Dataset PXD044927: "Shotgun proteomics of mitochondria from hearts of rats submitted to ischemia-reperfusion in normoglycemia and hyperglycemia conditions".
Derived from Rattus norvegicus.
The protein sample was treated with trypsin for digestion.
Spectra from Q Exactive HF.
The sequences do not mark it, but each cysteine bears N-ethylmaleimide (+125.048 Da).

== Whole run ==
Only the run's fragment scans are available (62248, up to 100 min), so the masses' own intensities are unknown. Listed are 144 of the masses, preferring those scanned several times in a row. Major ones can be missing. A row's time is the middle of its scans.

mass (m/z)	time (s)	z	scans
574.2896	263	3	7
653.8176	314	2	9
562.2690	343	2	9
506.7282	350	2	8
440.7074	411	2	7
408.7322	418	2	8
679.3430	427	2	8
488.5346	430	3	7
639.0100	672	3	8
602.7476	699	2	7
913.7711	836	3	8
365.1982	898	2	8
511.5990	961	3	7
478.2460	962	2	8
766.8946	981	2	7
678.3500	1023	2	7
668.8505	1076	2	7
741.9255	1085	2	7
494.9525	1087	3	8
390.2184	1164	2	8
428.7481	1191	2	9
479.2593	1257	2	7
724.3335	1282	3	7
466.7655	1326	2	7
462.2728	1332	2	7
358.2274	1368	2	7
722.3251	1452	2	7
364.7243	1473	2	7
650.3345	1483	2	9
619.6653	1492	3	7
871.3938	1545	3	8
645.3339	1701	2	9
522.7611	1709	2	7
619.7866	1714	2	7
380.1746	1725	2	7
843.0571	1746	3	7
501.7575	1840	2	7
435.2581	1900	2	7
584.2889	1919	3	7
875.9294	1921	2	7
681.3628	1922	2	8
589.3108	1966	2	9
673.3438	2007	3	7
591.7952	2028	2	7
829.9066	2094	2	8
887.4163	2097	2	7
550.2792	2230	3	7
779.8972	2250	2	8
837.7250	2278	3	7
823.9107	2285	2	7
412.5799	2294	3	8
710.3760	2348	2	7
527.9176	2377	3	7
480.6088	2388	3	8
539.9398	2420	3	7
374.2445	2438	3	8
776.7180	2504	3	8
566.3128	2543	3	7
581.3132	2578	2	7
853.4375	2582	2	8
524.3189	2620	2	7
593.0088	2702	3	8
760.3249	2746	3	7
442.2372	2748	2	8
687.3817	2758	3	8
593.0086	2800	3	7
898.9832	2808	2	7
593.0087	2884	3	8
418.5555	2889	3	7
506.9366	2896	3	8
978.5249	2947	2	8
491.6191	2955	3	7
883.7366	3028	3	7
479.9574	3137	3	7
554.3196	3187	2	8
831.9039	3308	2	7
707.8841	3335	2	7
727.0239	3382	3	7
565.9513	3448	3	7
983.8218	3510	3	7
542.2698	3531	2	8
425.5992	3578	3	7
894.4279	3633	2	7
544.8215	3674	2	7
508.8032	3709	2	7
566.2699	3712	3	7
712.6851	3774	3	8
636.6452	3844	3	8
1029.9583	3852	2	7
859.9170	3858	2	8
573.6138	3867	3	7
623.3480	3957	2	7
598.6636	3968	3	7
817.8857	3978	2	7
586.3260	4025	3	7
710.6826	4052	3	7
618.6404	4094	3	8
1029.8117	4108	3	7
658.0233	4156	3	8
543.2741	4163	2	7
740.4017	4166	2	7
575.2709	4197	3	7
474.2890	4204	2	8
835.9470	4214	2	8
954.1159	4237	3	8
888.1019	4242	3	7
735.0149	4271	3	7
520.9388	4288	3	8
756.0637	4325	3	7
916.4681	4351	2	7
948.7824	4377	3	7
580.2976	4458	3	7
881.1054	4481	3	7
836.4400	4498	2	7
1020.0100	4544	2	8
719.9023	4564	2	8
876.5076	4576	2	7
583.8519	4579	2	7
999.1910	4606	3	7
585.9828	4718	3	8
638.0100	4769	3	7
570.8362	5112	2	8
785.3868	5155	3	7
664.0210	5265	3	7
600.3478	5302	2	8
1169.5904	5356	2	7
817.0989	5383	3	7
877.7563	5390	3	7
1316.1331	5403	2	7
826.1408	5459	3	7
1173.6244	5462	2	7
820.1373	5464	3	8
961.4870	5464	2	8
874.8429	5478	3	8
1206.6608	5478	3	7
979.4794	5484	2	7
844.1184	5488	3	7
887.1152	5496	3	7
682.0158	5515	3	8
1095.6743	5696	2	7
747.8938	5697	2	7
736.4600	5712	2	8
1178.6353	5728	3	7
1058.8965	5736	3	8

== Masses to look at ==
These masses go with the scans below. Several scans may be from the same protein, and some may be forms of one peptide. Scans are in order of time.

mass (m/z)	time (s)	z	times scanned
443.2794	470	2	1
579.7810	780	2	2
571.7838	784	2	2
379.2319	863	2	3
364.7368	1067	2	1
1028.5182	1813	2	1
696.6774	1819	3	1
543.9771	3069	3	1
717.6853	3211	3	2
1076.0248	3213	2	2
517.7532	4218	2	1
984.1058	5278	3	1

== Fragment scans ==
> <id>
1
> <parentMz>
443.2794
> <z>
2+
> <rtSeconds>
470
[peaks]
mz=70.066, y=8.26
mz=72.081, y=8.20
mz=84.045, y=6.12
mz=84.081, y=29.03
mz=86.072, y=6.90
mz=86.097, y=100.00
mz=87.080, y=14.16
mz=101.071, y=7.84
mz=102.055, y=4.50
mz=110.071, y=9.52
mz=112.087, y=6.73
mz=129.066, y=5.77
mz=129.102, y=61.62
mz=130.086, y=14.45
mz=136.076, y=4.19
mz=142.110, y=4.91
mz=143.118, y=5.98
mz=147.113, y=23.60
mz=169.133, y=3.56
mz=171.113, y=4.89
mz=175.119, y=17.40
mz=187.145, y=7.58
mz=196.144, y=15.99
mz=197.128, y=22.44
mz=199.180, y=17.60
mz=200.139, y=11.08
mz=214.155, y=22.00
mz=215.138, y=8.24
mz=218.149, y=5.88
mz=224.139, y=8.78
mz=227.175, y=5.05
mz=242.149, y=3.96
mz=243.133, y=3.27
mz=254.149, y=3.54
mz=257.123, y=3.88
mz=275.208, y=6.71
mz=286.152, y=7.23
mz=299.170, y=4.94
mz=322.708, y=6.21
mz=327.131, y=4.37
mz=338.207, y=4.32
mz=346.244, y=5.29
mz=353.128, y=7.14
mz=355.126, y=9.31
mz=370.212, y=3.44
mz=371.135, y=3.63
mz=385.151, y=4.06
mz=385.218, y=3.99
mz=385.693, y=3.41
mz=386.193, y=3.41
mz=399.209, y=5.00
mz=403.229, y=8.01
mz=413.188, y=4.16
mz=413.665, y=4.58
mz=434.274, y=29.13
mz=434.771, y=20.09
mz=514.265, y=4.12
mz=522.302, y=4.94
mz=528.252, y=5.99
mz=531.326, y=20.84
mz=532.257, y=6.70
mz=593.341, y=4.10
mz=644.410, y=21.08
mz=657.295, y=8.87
Assigned peaks: 147.113 y1+ +K, 275.208 y2+ +K, 346.244 y3+ +A, 531.326 y5+ +GQ, 644.410 y6+ +L, 322.708 y6++, 242.149 b2+ +QI, 129.102 y1-H2O+, 130.086 y1-NH3+, 224.139 b2-H2O+, 338.207 b3-NH3+, 522.302 b5-H2O+, 593.341 b6-H2O+, 101.071 a1+, 214.155 a2+, 434.274 precursor-H2O++, 434.771 precursor-NH3++, 143.118 int. LG-CO, 171.113 int. LG, 199.180 int. IL-CO, 200.139 int. AK, 227.175 int. IL, 257.123 int. GQA, 299.170 int. LGQ, 385.218 int. GQAK, 84.045 imm(Q-NH3), 84.081 imm(K-NH3), 86.097 imm(L/I)
Likeliest peptide: QILGQAKK
Certainty: 99%
Protein: Cytochrome c oxidase subunit NDUFA4 (Ndufa4, A6IDY9)

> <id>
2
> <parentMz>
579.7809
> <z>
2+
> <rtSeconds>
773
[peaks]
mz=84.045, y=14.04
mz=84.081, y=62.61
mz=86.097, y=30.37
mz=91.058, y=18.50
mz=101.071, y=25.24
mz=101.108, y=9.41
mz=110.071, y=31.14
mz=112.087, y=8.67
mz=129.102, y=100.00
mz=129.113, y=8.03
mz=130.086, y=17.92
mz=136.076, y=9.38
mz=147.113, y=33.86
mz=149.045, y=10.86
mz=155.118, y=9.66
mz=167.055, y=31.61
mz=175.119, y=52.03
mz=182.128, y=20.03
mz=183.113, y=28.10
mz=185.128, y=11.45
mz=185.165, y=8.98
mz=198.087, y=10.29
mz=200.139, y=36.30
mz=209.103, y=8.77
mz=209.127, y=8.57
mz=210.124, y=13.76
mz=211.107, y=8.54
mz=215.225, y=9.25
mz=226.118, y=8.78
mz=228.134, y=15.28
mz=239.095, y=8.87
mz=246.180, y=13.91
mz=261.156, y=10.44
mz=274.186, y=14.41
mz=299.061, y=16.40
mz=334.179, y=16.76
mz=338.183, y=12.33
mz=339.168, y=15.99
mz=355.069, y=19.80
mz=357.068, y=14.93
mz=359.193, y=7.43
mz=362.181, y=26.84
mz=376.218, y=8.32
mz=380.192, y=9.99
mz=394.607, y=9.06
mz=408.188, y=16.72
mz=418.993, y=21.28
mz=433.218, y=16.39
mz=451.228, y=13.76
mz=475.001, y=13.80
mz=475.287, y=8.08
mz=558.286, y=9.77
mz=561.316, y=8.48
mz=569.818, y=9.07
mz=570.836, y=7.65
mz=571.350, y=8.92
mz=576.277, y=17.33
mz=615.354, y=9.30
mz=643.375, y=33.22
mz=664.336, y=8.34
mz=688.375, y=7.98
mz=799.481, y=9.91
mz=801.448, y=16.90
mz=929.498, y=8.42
Assigned peaks: 147.113 y1+ +K, 261.156 y2+ +N, 576.277 y4+ +PW[+31.9898], 129.102 y1-H2O+, 130.086 y1-NH3+, 226.118 b2-NH3+, 101.108 a1+, 84.045 imm(E-H2O), 84.081 imm(K-NH3)
Likeliest peptide: KNNPEPW[+31.9898]NK
Certainty: 40%
Protein: Cytochrome c oxidase subunit NDUFA4 (Ndufa4, A6IDY9), if the peptide is right

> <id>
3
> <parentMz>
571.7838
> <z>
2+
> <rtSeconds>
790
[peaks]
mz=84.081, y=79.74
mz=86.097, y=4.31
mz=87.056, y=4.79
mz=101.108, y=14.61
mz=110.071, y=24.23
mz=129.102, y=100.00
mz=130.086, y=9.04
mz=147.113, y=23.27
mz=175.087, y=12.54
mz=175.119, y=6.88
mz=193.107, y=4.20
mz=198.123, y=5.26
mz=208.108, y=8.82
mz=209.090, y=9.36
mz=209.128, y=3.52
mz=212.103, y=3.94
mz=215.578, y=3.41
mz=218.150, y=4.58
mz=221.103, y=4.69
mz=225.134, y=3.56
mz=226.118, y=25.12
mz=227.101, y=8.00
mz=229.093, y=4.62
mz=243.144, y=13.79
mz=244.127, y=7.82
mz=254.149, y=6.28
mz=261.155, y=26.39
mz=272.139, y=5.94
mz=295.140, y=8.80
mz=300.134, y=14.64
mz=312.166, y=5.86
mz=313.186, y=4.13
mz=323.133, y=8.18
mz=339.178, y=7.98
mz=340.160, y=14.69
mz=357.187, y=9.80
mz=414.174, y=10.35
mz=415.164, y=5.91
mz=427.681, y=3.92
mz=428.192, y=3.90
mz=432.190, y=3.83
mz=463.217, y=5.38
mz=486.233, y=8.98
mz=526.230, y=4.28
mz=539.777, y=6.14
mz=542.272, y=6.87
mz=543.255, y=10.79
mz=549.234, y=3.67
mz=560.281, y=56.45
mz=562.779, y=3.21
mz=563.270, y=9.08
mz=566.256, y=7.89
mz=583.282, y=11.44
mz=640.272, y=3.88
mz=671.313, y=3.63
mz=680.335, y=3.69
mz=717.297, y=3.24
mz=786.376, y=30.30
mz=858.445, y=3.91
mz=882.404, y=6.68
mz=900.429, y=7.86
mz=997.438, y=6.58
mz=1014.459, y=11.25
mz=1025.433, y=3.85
Assigned peaks: 147.113 y1+ +K, 261.155 y2+ +N, 560.281 y4+ +PW[+15.9949], 786.376 y6+ +PE, 1014.459 y8+ +NN, 243.144 b2+ +KN, 357.187 b3+ +N, 583.282 b5+ +PE, 680.335 b6+ +P, 882.404 b7+ +W[+15.9949], 129.102 y1-H2O+, 130.086 y1-NH3+, 244.127 y2-NH3+, 542.272 y4-H2O+, 543.255 y4-NH3+, 671.313 y5-H2O+, 997.438 y8-NH3+, 225.134 b2-H2O+, 226.118 b2-NH3+, 339.178 b3-H2O+, 340.160 b3-NH3+, 566.256 b5-NH3+, 101.108 a1+, 562.779 precursor-H2O++, 563.270 precursor-NH3++, 209.090 int. PE-H2O, 212.103 int. NP, 227.101 int. PE, 229.093 int. NN, 272.139 int. PW[+15.9949]-CO, 300.134 int. PW[+15.9949], 414.174 int. PW[+15.9949]N, 526.230 int. PEPW[+15.9949], 640.272 int. PEPW[+15.9949]N, 84.081 imm(K-NH3), 87.056 imm(N)
Likeliest peptide: KNNPEPW[+15.9949]NK
Certainty: 75%
Protein: Cytochrome c oxidase subunit NDUFA4 (Ndufa4, A6IDY9), if the peptide is right

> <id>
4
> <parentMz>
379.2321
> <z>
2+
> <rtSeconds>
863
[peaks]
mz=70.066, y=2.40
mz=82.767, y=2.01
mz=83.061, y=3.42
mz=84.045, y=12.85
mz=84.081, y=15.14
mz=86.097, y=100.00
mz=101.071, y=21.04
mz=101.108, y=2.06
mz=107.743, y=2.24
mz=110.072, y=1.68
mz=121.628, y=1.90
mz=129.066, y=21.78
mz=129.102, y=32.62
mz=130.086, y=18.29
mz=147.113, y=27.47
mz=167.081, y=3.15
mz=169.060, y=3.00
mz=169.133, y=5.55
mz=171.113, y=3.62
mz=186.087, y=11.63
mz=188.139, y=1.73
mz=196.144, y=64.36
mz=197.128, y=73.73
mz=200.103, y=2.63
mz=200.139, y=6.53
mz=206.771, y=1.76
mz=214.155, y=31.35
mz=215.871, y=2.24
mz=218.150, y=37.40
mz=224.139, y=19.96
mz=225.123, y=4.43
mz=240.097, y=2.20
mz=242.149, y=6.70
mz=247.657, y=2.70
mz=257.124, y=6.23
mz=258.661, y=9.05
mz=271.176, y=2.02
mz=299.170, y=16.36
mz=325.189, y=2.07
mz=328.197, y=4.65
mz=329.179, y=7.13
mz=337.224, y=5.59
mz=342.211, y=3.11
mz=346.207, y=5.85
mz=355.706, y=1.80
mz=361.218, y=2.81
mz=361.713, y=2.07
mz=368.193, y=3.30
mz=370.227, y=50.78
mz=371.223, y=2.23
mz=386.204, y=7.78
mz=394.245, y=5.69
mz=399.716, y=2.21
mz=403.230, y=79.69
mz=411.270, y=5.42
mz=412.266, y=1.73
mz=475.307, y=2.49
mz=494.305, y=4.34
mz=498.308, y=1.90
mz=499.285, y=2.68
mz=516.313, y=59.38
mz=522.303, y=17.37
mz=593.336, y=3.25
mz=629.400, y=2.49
Compared with scan 1, the neutral mass is about 128.09 Da lighter. The peaks in common include that scan's b2+ and y1+. Moved by the same mass, divided by the ion's charge: that scan's y3+ to 218.150 (y2+ here), y5+ to 403.230 (y4+ here), y6+ to 516.313 (y5+ here), y6++ to 258.661 (y5++ here).
Assigned peaks: 147.113 y1+ +K, 218.150 y2+ +A, 346.207 y3+ +Q, 403.230 y4+ +G, 516.313 y5+ +L, 258.661 y5++, 629.400 y6+ +I, 242.149 b2+ +QI, 129.102 y1-H2O+, 130.086 y1-NH3+, 200.139 y2-H2O+, 328.197 y3-H2O+, 329.179 y3-NH3+, 386.204 y4-NH3+, 499.285 y5-NH3+, 224.139 b2-H2O+, 225.123 b2-NH3+, 337.224 b3-H2O+, 394.245 b4-H2O+, 522.303 b5-H2O+, 593.336 b6-H2O+, 101.071 a1+, 214.155 a2+, 370.227 precursor-H2O++, 171.113 int. LG, 186.087 int. GQ, 200.103 int. QA, 257.124 int. GQA, 299.170 int. LGQ, 84.045 imm(Q-NH3), 84.081 imm(K-NH3), 86.097 imm(L/I), 101.108 imm(K)
Likeliest peptide: QILGQAK
Certainty: 99%
Protein: Cytochrome c oxidase subunit NDUFA4 (Ndufa4, A6IDY9)

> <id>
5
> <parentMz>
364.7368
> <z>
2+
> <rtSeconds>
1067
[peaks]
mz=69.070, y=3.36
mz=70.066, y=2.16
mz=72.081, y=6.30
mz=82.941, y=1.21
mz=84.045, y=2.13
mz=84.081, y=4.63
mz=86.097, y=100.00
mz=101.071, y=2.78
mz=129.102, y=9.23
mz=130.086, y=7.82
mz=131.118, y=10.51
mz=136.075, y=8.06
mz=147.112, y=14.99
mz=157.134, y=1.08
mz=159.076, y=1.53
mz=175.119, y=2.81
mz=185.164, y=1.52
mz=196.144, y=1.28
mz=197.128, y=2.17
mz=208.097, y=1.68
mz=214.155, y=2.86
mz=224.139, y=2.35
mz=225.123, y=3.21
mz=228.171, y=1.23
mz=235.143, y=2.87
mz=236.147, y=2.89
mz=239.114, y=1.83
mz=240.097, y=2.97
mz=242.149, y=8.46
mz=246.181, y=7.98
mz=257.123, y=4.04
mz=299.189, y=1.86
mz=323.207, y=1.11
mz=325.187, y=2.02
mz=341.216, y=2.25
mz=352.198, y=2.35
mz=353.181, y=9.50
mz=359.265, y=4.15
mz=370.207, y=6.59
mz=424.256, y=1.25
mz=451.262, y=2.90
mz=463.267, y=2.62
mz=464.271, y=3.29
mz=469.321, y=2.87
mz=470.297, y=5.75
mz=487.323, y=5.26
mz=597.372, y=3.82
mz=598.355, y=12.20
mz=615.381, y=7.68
Assigned peaks: no assignments
Likeliest peptide: no reliable match

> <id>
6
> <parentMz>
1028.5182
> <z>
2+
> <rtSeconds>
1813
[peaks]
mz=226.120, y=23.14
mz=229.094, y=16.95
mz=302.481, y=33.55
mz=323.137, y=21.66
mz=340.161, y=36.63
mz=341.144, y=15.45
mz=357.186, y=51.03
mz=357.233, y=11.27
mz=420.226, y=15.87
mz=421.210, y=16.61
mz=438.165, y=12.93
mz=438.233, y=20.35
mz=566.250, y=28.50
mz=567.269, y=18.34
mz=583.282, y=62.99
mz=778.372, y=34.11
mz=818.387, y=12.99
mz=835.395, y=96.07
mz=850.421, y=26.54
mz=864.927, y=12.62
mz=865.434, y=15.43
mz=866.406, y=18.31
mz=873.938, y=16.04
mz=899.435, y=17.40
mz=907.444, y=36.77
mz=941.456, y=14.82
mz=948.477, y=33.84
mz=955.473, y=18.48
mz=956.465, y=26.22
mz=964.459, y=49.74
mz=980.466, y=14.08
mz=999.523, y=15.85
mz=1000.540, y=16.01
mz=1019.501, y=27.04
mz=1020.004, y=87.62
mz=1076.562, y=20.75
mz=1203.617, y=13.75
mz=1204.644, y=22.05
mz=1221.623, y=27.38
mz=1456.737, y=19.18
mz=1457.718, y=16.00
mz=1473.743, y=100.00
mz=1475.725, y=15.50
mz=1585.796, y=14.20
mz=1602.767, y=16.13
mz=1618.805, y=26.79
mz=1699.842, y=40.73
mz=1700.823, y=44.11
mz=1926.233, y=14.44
Assigned peaks: 438.233 y3+ +QYK, 567.269 y4+ +E, 778.372 y6+ +PN, 835.395 y7+ +G, 948.477 y8+ +L, 1076.562 y9+ +K, 1473.743 y12+ +PWN, 1602.767 y13+ +E, 1699.842 y14+ +P, 850.421 y14++, 907.444 y15++ +N, 964.459 y16++ +N, 357.186 b3+ +KNN, 583.282 b5+ +PE, 866.406 b7+ +PW, 980.466 b8+ +N, 1221.623 b10+ +KL, 1618.805 b14+, 873.938 b15++ +Q, 955.473 b16++ +Y, 420.226 y3-H2O+, 421.210 y3-NH3+, 1456.737 y12-NH3+, 226.120 b2-NH3+, 340.161 b3-NH3+, 566.250 b5-NH3+, 1203.617 b10-H2O+, 864.927 b15-H2O++, 865.434 b15-NH3++, 1019.501 precursor-H2O++, 1020.004 precursor-NH3++, 229.094 int. NN, 341.144 int. NPE
Likeliest peptide: KNNPEPWNKLGPNEQYK
Certainty: 99%
Protein: Cytochrome c oxidase subunit NDUFA4 (Ndufa4, A6IDY9)

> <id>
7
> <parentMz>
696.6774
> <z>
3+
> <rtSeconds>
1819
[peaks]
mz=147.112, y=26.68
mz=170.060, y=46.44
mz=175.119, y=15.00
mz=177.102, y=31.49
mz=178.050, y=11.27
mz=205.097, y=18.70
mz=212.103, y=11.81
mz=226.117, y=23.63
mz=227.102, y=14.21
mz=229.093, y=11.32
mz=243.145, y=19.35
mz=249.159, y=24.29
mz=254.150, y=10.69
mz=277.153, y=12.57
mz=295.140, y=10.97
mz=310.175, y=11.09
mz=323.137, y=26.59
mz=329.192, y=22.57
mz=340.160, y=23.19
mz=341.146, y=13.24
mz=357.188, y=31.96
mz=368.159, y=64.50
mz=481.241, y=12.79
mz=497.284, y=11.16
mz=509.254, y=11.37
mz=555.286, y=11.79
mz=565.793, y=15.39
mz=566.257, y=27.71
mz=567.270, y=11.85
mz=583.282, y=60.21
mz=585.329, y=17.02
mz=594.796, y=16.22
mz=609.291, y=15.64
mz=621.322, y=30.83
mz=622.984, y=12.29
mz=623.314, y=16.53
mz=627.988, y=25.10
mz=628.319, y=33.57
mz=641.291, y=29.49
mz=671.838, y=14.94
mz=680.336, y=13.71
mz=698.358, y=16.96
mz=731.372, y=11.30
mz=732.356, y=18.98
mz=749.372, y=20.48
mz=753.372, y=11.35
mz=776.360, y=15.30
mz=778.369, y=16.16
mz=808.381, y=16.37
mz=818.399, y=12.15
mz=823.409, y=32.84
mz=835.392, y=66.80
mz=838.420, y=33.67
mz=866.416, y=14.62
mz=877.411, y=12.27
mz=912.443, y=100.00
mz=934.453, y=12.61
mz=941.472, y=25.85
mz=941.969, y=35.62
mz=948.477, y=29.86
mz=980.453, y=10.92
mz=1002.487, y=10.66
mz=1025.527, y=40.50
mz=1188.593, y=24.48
Assigned peaks: 147.112 y1+ +K, 310.175 y2+ +Y, 567.270 y4+ +EQ, 778.369 y6+ +PN, 835.392 y7+ +G, 948.477 y8+ +L, 753.372 y12++, 866.416 y14++ +PE, 980.453 y16++ +NN, 243.145 b2+ +KN, 357.188 b3+ +N, 583.282 b5+ +PE, 680.336 b6+ +P, 226.117 b2-NH3+, 340.160 b3-NH3+, 566.257 b5-NH3+, 329.192 a3+, 555.286 a5+, 323.137 int. NPE-H2O, 341.146 int. NPE
Likeliest peptide: KNNPEPW[+31.9898]NKLGPNEQYK
Certainty: 50%
Protein: Cytochrome c oxidase subunit NDUFA4 (Ndufa4, A6IDY9), if the peptide is right

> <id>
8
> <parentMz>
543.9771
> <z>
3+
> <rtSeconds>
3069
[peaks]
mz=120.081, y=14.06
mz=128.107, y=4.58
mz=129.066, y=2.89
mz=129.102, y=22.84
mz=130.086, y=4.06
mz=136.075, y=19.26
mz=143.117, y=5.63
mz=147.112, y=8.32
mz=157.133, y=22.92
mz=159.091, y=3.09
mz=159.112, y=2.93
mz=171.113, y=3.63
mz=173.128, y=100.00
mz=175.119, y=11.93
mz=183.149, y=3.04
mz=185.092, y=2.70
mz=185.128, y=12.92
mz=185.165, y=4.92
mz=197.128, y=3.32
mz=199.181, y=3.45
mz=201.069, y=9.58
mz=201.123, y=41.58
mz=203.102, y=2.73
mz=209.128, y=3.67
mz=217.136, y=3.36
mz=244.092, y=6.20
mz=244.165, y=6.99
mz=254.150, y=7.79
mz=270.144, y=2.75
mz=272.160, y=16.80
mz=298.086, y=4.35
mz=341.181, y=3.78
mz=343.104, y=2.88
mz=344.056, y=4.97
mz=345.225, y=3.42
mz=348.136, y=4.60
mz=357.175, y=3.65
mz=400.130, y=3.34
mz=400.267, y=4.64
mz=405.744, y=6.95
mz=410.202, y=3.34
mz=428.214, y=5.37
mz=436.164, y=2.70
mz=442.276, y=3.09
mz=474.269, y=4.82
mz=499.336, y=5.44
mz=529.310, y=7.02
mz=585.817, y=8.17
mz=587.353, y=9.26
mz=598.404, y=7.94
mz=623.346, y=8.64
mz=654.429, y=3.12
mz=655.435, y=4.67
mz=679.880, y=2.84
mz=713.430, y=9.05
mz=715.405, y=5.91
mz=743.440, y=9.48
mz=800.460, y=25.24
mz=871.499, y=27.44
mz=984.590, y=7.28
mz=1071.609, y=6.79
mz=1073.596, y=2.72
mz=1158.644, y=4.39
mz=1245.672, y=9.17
Assigned peaks: 147.112 y1+ +K, 244.165 y2+ +P, 400.267 y3+ +R, 499.336 y4+ +V, 598.404 y5+ +V, 713.430 y6+ +D, 800.460 y7+ +S, 871.499 y8+ +A, 984.590 y9+ +L, 1071.609 y10+ +S, 1158.644 y11+ +S, 1245.672 y12+ +S, 623.346 y12++, 679.880 y13++ +I, 715.405 y14++ +A, 201.123 b2+ +SL, 272.160 b3+ +A, 129.102 y1-H2O+, 130.086 y1-NH3+, 254.150 b3-H2O+, 173.128 a2+, 157.133 int. LA-CO, 185.128 int. LA
Likeliest peptide: SLAISSSLASDVVRPK
Certainty: 99%
Protein: Muscular LMNA-interacting protein (Mlip, A0A096MK47)

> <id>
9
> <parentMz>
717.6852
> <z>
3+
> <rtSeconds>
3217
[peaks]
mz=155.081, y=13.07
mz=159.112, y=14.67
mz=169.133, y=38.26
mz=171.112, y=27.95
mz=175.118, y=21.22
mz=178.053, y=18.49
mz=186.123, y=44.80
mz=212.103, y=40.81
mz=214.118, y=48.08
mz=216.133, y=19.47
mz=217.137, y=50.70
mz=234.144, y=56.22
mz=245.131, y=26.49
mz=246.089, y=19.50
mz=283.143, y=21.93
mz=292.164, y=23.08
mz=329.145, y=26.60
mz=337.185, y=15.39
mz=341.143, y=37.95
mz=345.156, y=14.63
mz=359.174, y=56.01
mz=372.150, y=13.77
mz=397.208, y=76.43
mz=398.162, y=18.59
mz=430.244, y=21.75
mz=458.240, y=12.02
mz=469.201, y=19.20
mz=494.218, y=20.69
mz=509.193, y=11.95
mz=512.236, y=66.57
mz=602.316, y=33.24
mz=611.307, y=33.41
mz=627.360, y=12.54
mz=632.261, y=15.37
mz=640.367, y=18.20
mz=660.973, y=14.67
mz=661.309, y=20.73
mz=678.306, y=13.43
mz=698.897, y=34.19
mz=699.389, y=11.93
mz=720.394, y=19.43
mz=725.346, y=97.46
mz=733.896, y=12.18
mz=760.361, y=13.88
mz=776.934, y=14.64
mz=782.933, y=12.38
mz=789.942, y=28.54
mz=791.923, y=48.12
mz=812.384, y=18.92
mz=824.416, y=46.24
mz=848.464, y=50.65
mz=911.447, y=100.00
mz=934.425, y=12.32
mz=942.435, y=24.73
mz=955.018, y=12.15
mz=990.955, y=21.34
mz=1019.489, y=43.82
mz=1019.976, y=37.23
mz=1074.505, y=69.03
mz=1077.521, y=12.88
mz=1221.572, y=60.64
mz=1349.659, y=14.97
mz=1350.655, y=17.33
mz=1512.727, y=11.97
Assigned peaks: 234.144 y2+ +SK, 397.208 y3+ +Y, 512.236 y4+ +D, 611.307 y5+ +V, 725.346 y6+ +N, 824.416 y7+ +V, 911.447 y8+ +S, 1074.505 y9+ +Y, 1221.572 y10+ +F, 1349.659 y11+ +K, 1512.727 y12+ +Y, 942.435 y15++ +NEQ, 990.955 y16++ +P, 1019.489 y17++ +G, 171.112 b2+ +LG, 1077.521 b9+, 216.133 y2-H2O+, 812.384 y13-NH3++, 494.218 b5-NH3+, 155.081 int. GP, 186.123 int. VN-CO, 212.103 int. PN, 214.118 int. VN, 292.164 int. YK, 329.145 int. NVD, 341.143 int. PNE, 372.150 int. NEQ, 469.201 int. PNEQ, 632.261 int. PNEQY, 760.361 int. PNEQYK, 1350.655 y11+ isotope
Likeliest peptide: LGPNEQYKFYSVNVDYSK
Certainty: 99%
Protein: Cytochrome c oxidase subunit NDUFA4 (Ndufa4, A6IDY9)

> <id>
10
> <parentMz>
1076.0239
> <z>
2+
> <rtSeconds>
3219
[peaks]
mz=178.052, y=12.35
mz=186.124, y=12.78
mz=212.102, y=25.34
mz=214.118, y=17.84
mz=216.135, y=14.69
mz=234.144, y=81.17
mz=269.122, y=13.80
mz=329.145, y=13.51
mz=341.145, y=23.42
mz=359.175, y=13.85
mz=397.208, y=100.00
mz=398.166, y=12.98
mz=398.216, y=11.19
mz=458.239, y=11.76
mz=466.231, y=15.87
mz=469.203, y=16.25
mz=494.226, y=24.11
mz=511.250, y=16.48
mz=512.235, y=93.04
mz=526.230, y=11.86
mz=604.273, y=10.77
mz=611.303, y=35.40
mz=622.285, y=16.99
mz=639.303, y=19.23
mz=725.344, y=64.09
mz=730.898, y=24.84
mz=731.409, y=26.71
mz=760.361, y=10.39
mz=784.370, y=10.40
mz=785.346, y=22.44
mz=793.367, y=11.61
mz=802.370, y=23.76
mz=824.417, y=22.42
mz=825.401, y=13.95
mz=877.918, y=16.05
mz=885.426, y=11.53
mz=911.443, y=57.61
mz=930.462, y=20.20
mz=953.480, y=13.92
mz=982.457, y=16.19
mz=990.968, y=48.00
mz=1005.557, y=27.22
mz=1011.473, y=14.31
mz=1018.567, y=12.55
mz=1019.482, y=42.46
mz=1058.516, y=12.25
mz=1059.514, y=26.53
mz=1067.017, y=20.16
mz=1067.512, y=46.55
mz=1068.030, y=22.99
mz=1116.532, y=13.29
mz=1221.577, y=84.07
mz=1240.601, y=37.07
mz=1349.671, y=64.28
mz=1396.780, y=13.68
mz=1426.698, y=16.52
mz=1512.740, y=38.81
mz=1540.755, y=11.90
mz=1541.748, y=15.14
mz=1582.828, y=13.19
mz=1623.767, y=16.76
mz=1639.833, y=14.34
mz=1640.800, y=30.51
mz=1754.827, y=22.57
The same neutral mass as scan 9, at another charge and at about the same time. The peaks in common include scan 9's y6+, y7+, y8+, y10+, y11+, y12+, y16++ and y17++.
Assigned peaks: 234.144 y2+ +SK, 397.208 y3+ +Y, 512.235 y4+ +D, 611.303 y5+ +V, 725.344 y6+ +N, 824.417 y7+ +V, 911.443 y8+ +S, 1221.577 y10+ +FY, 1349.671 y11+ +K, 1512.740 y12+ +Y, 1640.800 y13+ +Q, 885.426 y14++ +E, 990.968 y16++ +PN, 1019.482 y17++ +G, 511.250 b5+, 639.303 b6+ +Q, 802.370 b7+ +Y, 930.462 b8+ +K, 1240.601 b10+ +FY, 1426.698 b12+ +SV, 1540.755 b13+ +N, 1754.827 b15+ +VD, 877.918 b15++, 216.135 y2-H2O+, 1623.767 y13-NH3+, 982.457 y16-NH3++, 494.226 b5-NH3+, 622.285 b6-NH3+, 784.370 b7-H2O+, 785.346 b7-NH3+, 1059.514 b9-H2O+, 1067.017 precursor-H2O++, 1067.512 precursor-NH3++, 186.124 int. VN-CO, 212.102 int. PN, 214.118 int. VN, 269.122 int. GPN, 329.145 int. NVD, 341.145 int. PNE, 398.166 int. GPNE, 469.203 int. PNEQ, 760.361 int. PNEQYK, 1541.748 b13+ isotope
Likeliest peptide: LGPNEQYKFYSVNVDYSK
Certainty: 99%
Protein: Cytochrome c oxidase subunit NDUFA4 (Ndufa4, A6IDY9)

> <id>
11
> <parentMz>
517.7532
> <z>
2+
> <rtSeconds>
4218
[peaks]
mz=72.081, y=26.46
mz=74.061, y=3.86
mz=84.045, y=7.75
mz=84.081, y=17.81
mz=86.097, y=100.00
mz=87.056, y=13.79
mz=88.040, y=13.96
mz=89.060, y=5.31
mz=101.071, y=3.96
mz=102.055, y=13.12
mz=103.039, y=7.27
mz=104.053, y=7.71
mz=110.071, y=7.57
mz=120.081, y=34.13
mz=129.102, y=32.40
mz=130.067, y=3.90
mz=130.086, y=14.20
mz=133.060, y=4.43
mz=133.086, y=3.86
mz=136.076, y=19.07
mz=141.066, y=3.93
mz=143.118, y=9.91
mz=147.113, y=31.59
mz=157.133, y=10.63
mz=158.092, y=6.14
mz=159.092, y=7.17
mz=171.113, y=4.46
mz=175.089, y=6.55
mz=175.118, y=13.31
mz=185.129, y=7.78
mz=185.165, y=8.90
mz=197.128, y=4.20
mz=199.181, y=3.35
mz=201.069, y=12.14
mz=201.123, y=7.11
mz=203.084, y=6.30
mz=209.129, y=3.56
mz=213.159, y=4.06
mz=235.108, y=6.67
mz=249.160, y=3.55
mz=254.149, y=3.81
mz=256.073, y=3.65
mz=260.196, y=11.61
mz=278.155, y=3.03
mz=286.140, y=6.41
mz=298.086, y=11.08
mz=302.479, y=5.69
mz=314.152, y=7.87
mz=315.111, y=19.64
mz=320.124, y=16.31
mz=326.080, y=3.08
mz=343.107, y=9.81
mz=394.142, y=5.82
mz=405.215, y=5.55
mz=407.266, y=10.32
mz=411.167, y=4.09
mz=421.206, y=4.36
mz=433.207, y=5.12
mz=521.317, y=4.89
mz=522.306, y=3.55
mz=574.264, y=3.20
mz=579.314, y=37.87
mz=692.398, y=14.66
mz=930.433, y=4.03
Assigned peaks: 147.113 y1+ +K, 260.196 y2+ +L, 407.266 y3+ +F, 579.314 y5+ +GD, 692.398 y6+ +I, 343.107 b2+ +NC, 129.102 y1-H2O+, 130.086 y1-NH3+, 326.080 b2-NH3+, 87.056 a1+, 315.111 a2+, 143.118 int. IG-CO, 171.113 int. IG, 286.140 int. IGD, 320.124 int. GDF, 433.207 int. IGDF, 84.081 imm(K-NH3), 86.097 imm(L/I), 88.040 imm(D), 120.081 imm(F)
Likeliest peptide: NCIGDFLK
Certainty: 98%
Protein: Cullin-associated NEDD8-dissociated protein 1 (Cand1, P97536)

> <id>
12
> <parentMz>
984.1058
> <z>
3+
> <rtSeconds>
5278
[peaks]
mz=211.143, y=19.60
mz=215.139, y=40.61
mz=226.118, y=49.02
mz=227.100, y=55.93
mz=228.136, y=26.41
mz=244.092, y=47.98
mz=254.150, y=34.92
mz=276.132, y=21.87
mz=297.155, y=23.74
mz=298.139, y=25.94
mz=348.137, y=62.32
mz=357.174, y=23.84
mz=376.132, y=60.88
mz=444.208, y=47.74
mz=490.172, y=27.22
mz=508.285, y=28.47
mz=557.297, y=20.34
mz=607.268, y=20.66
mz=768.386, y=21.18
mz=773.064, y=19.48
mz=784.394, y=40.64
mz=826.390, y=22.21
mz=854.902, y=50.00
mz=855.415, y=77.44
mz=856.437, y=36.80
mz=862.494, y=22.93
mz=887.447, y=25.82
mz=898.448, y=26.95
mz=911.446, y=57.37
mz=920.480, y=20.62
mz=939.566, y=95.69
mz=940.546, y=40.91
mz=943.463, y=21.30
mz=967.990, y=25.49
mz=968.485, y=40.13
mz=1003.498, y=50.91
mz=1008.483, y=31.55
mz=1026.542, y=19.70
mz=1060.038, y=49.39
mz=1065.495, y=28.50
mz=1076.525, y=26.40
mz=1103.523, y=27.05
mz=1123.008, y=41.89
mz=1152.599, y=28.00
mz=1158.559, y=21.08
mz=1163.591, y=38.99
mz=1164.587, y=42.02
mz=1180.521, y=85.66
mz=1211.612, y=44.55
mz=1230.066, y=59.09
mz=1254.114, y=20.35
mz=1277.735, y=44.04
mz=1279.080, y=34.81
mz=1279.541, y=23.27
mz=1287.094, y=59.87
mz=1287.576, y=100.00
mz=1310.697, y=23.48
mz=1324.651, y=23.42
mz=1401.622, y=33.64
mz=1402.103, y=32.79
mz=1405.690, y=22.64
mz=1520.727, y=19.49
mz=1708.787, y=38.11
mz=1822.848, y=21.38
Assigned peaks: 508.285 y4+, 784.394 y6+ +FE, 943.463 y14++, 1065.495 y16++ +DE, 1123.008 y17++ +D, 1180.521 y18++ +D, 1230.066 y19++ +V, 376.132 b2+ +FC, 490.172 b3+ +N, 348.137 a2+
Likeliest peptide: FCNVDDDELREYCIQAFESFVR as its M+2 isotope
Certainty: 90%
Protein: Cullin-associated NEDD8-dissociated protein 1 (Cand1, P97536)

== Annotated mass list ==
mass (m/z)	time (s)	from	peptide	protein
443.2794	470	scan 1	QILGQAKK	Ndufa4
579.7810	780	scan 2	KNNPEPW[+31.9898]NK (only a guess)	Ndufa4, if the peptide is right
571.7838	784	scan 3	KNNPEPW[+15.9949]NK (uncertain)	Ndufa4, if the peptide is right
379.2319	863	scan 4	QILGQAK	Ndufa4
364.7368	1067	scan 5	unknown	-
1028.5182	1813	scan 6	KNNPEPWNKLGPNEQYK	Ndufa4
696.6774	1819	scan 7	KNNPEPW[+31.9898]NKLGPNEQYK (only a guess)	Ndufa4, if the peptide is right
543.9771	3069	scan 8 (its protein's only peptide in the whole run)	SLAISSSLASDVVRPK	Mlip (rests on one peptide)
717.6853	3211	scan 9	LGPNEQYKFYSVNVDYSK	Ndufa4
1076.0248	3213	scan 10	LGPNEQYKFYSVNVDYSK	Ndufa4
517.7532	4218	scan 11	NCIGDFLK	Cand1
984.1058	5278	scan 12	FCNVDDDELREYCIQAFESFVR as its M+2 isotope	Cand1

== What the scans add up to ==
- Scans 1, 4, 6, 9 and 10: 4 peptides of Cytochrome c oxidase subunit NDUFA4 (Ndufa4, A6IDY9). These scans cover residues 4-11 and 48-74 of its 82 residues. Scans 2, 3 and 7 may belong here too.
- Scans 11 and 12: 2 peptides of Cullin-associated NEDD8-dissociated protein 1 (Cand1, P97536). These scans cover residues 263-284 and 1006-1013 of its 1230 residues.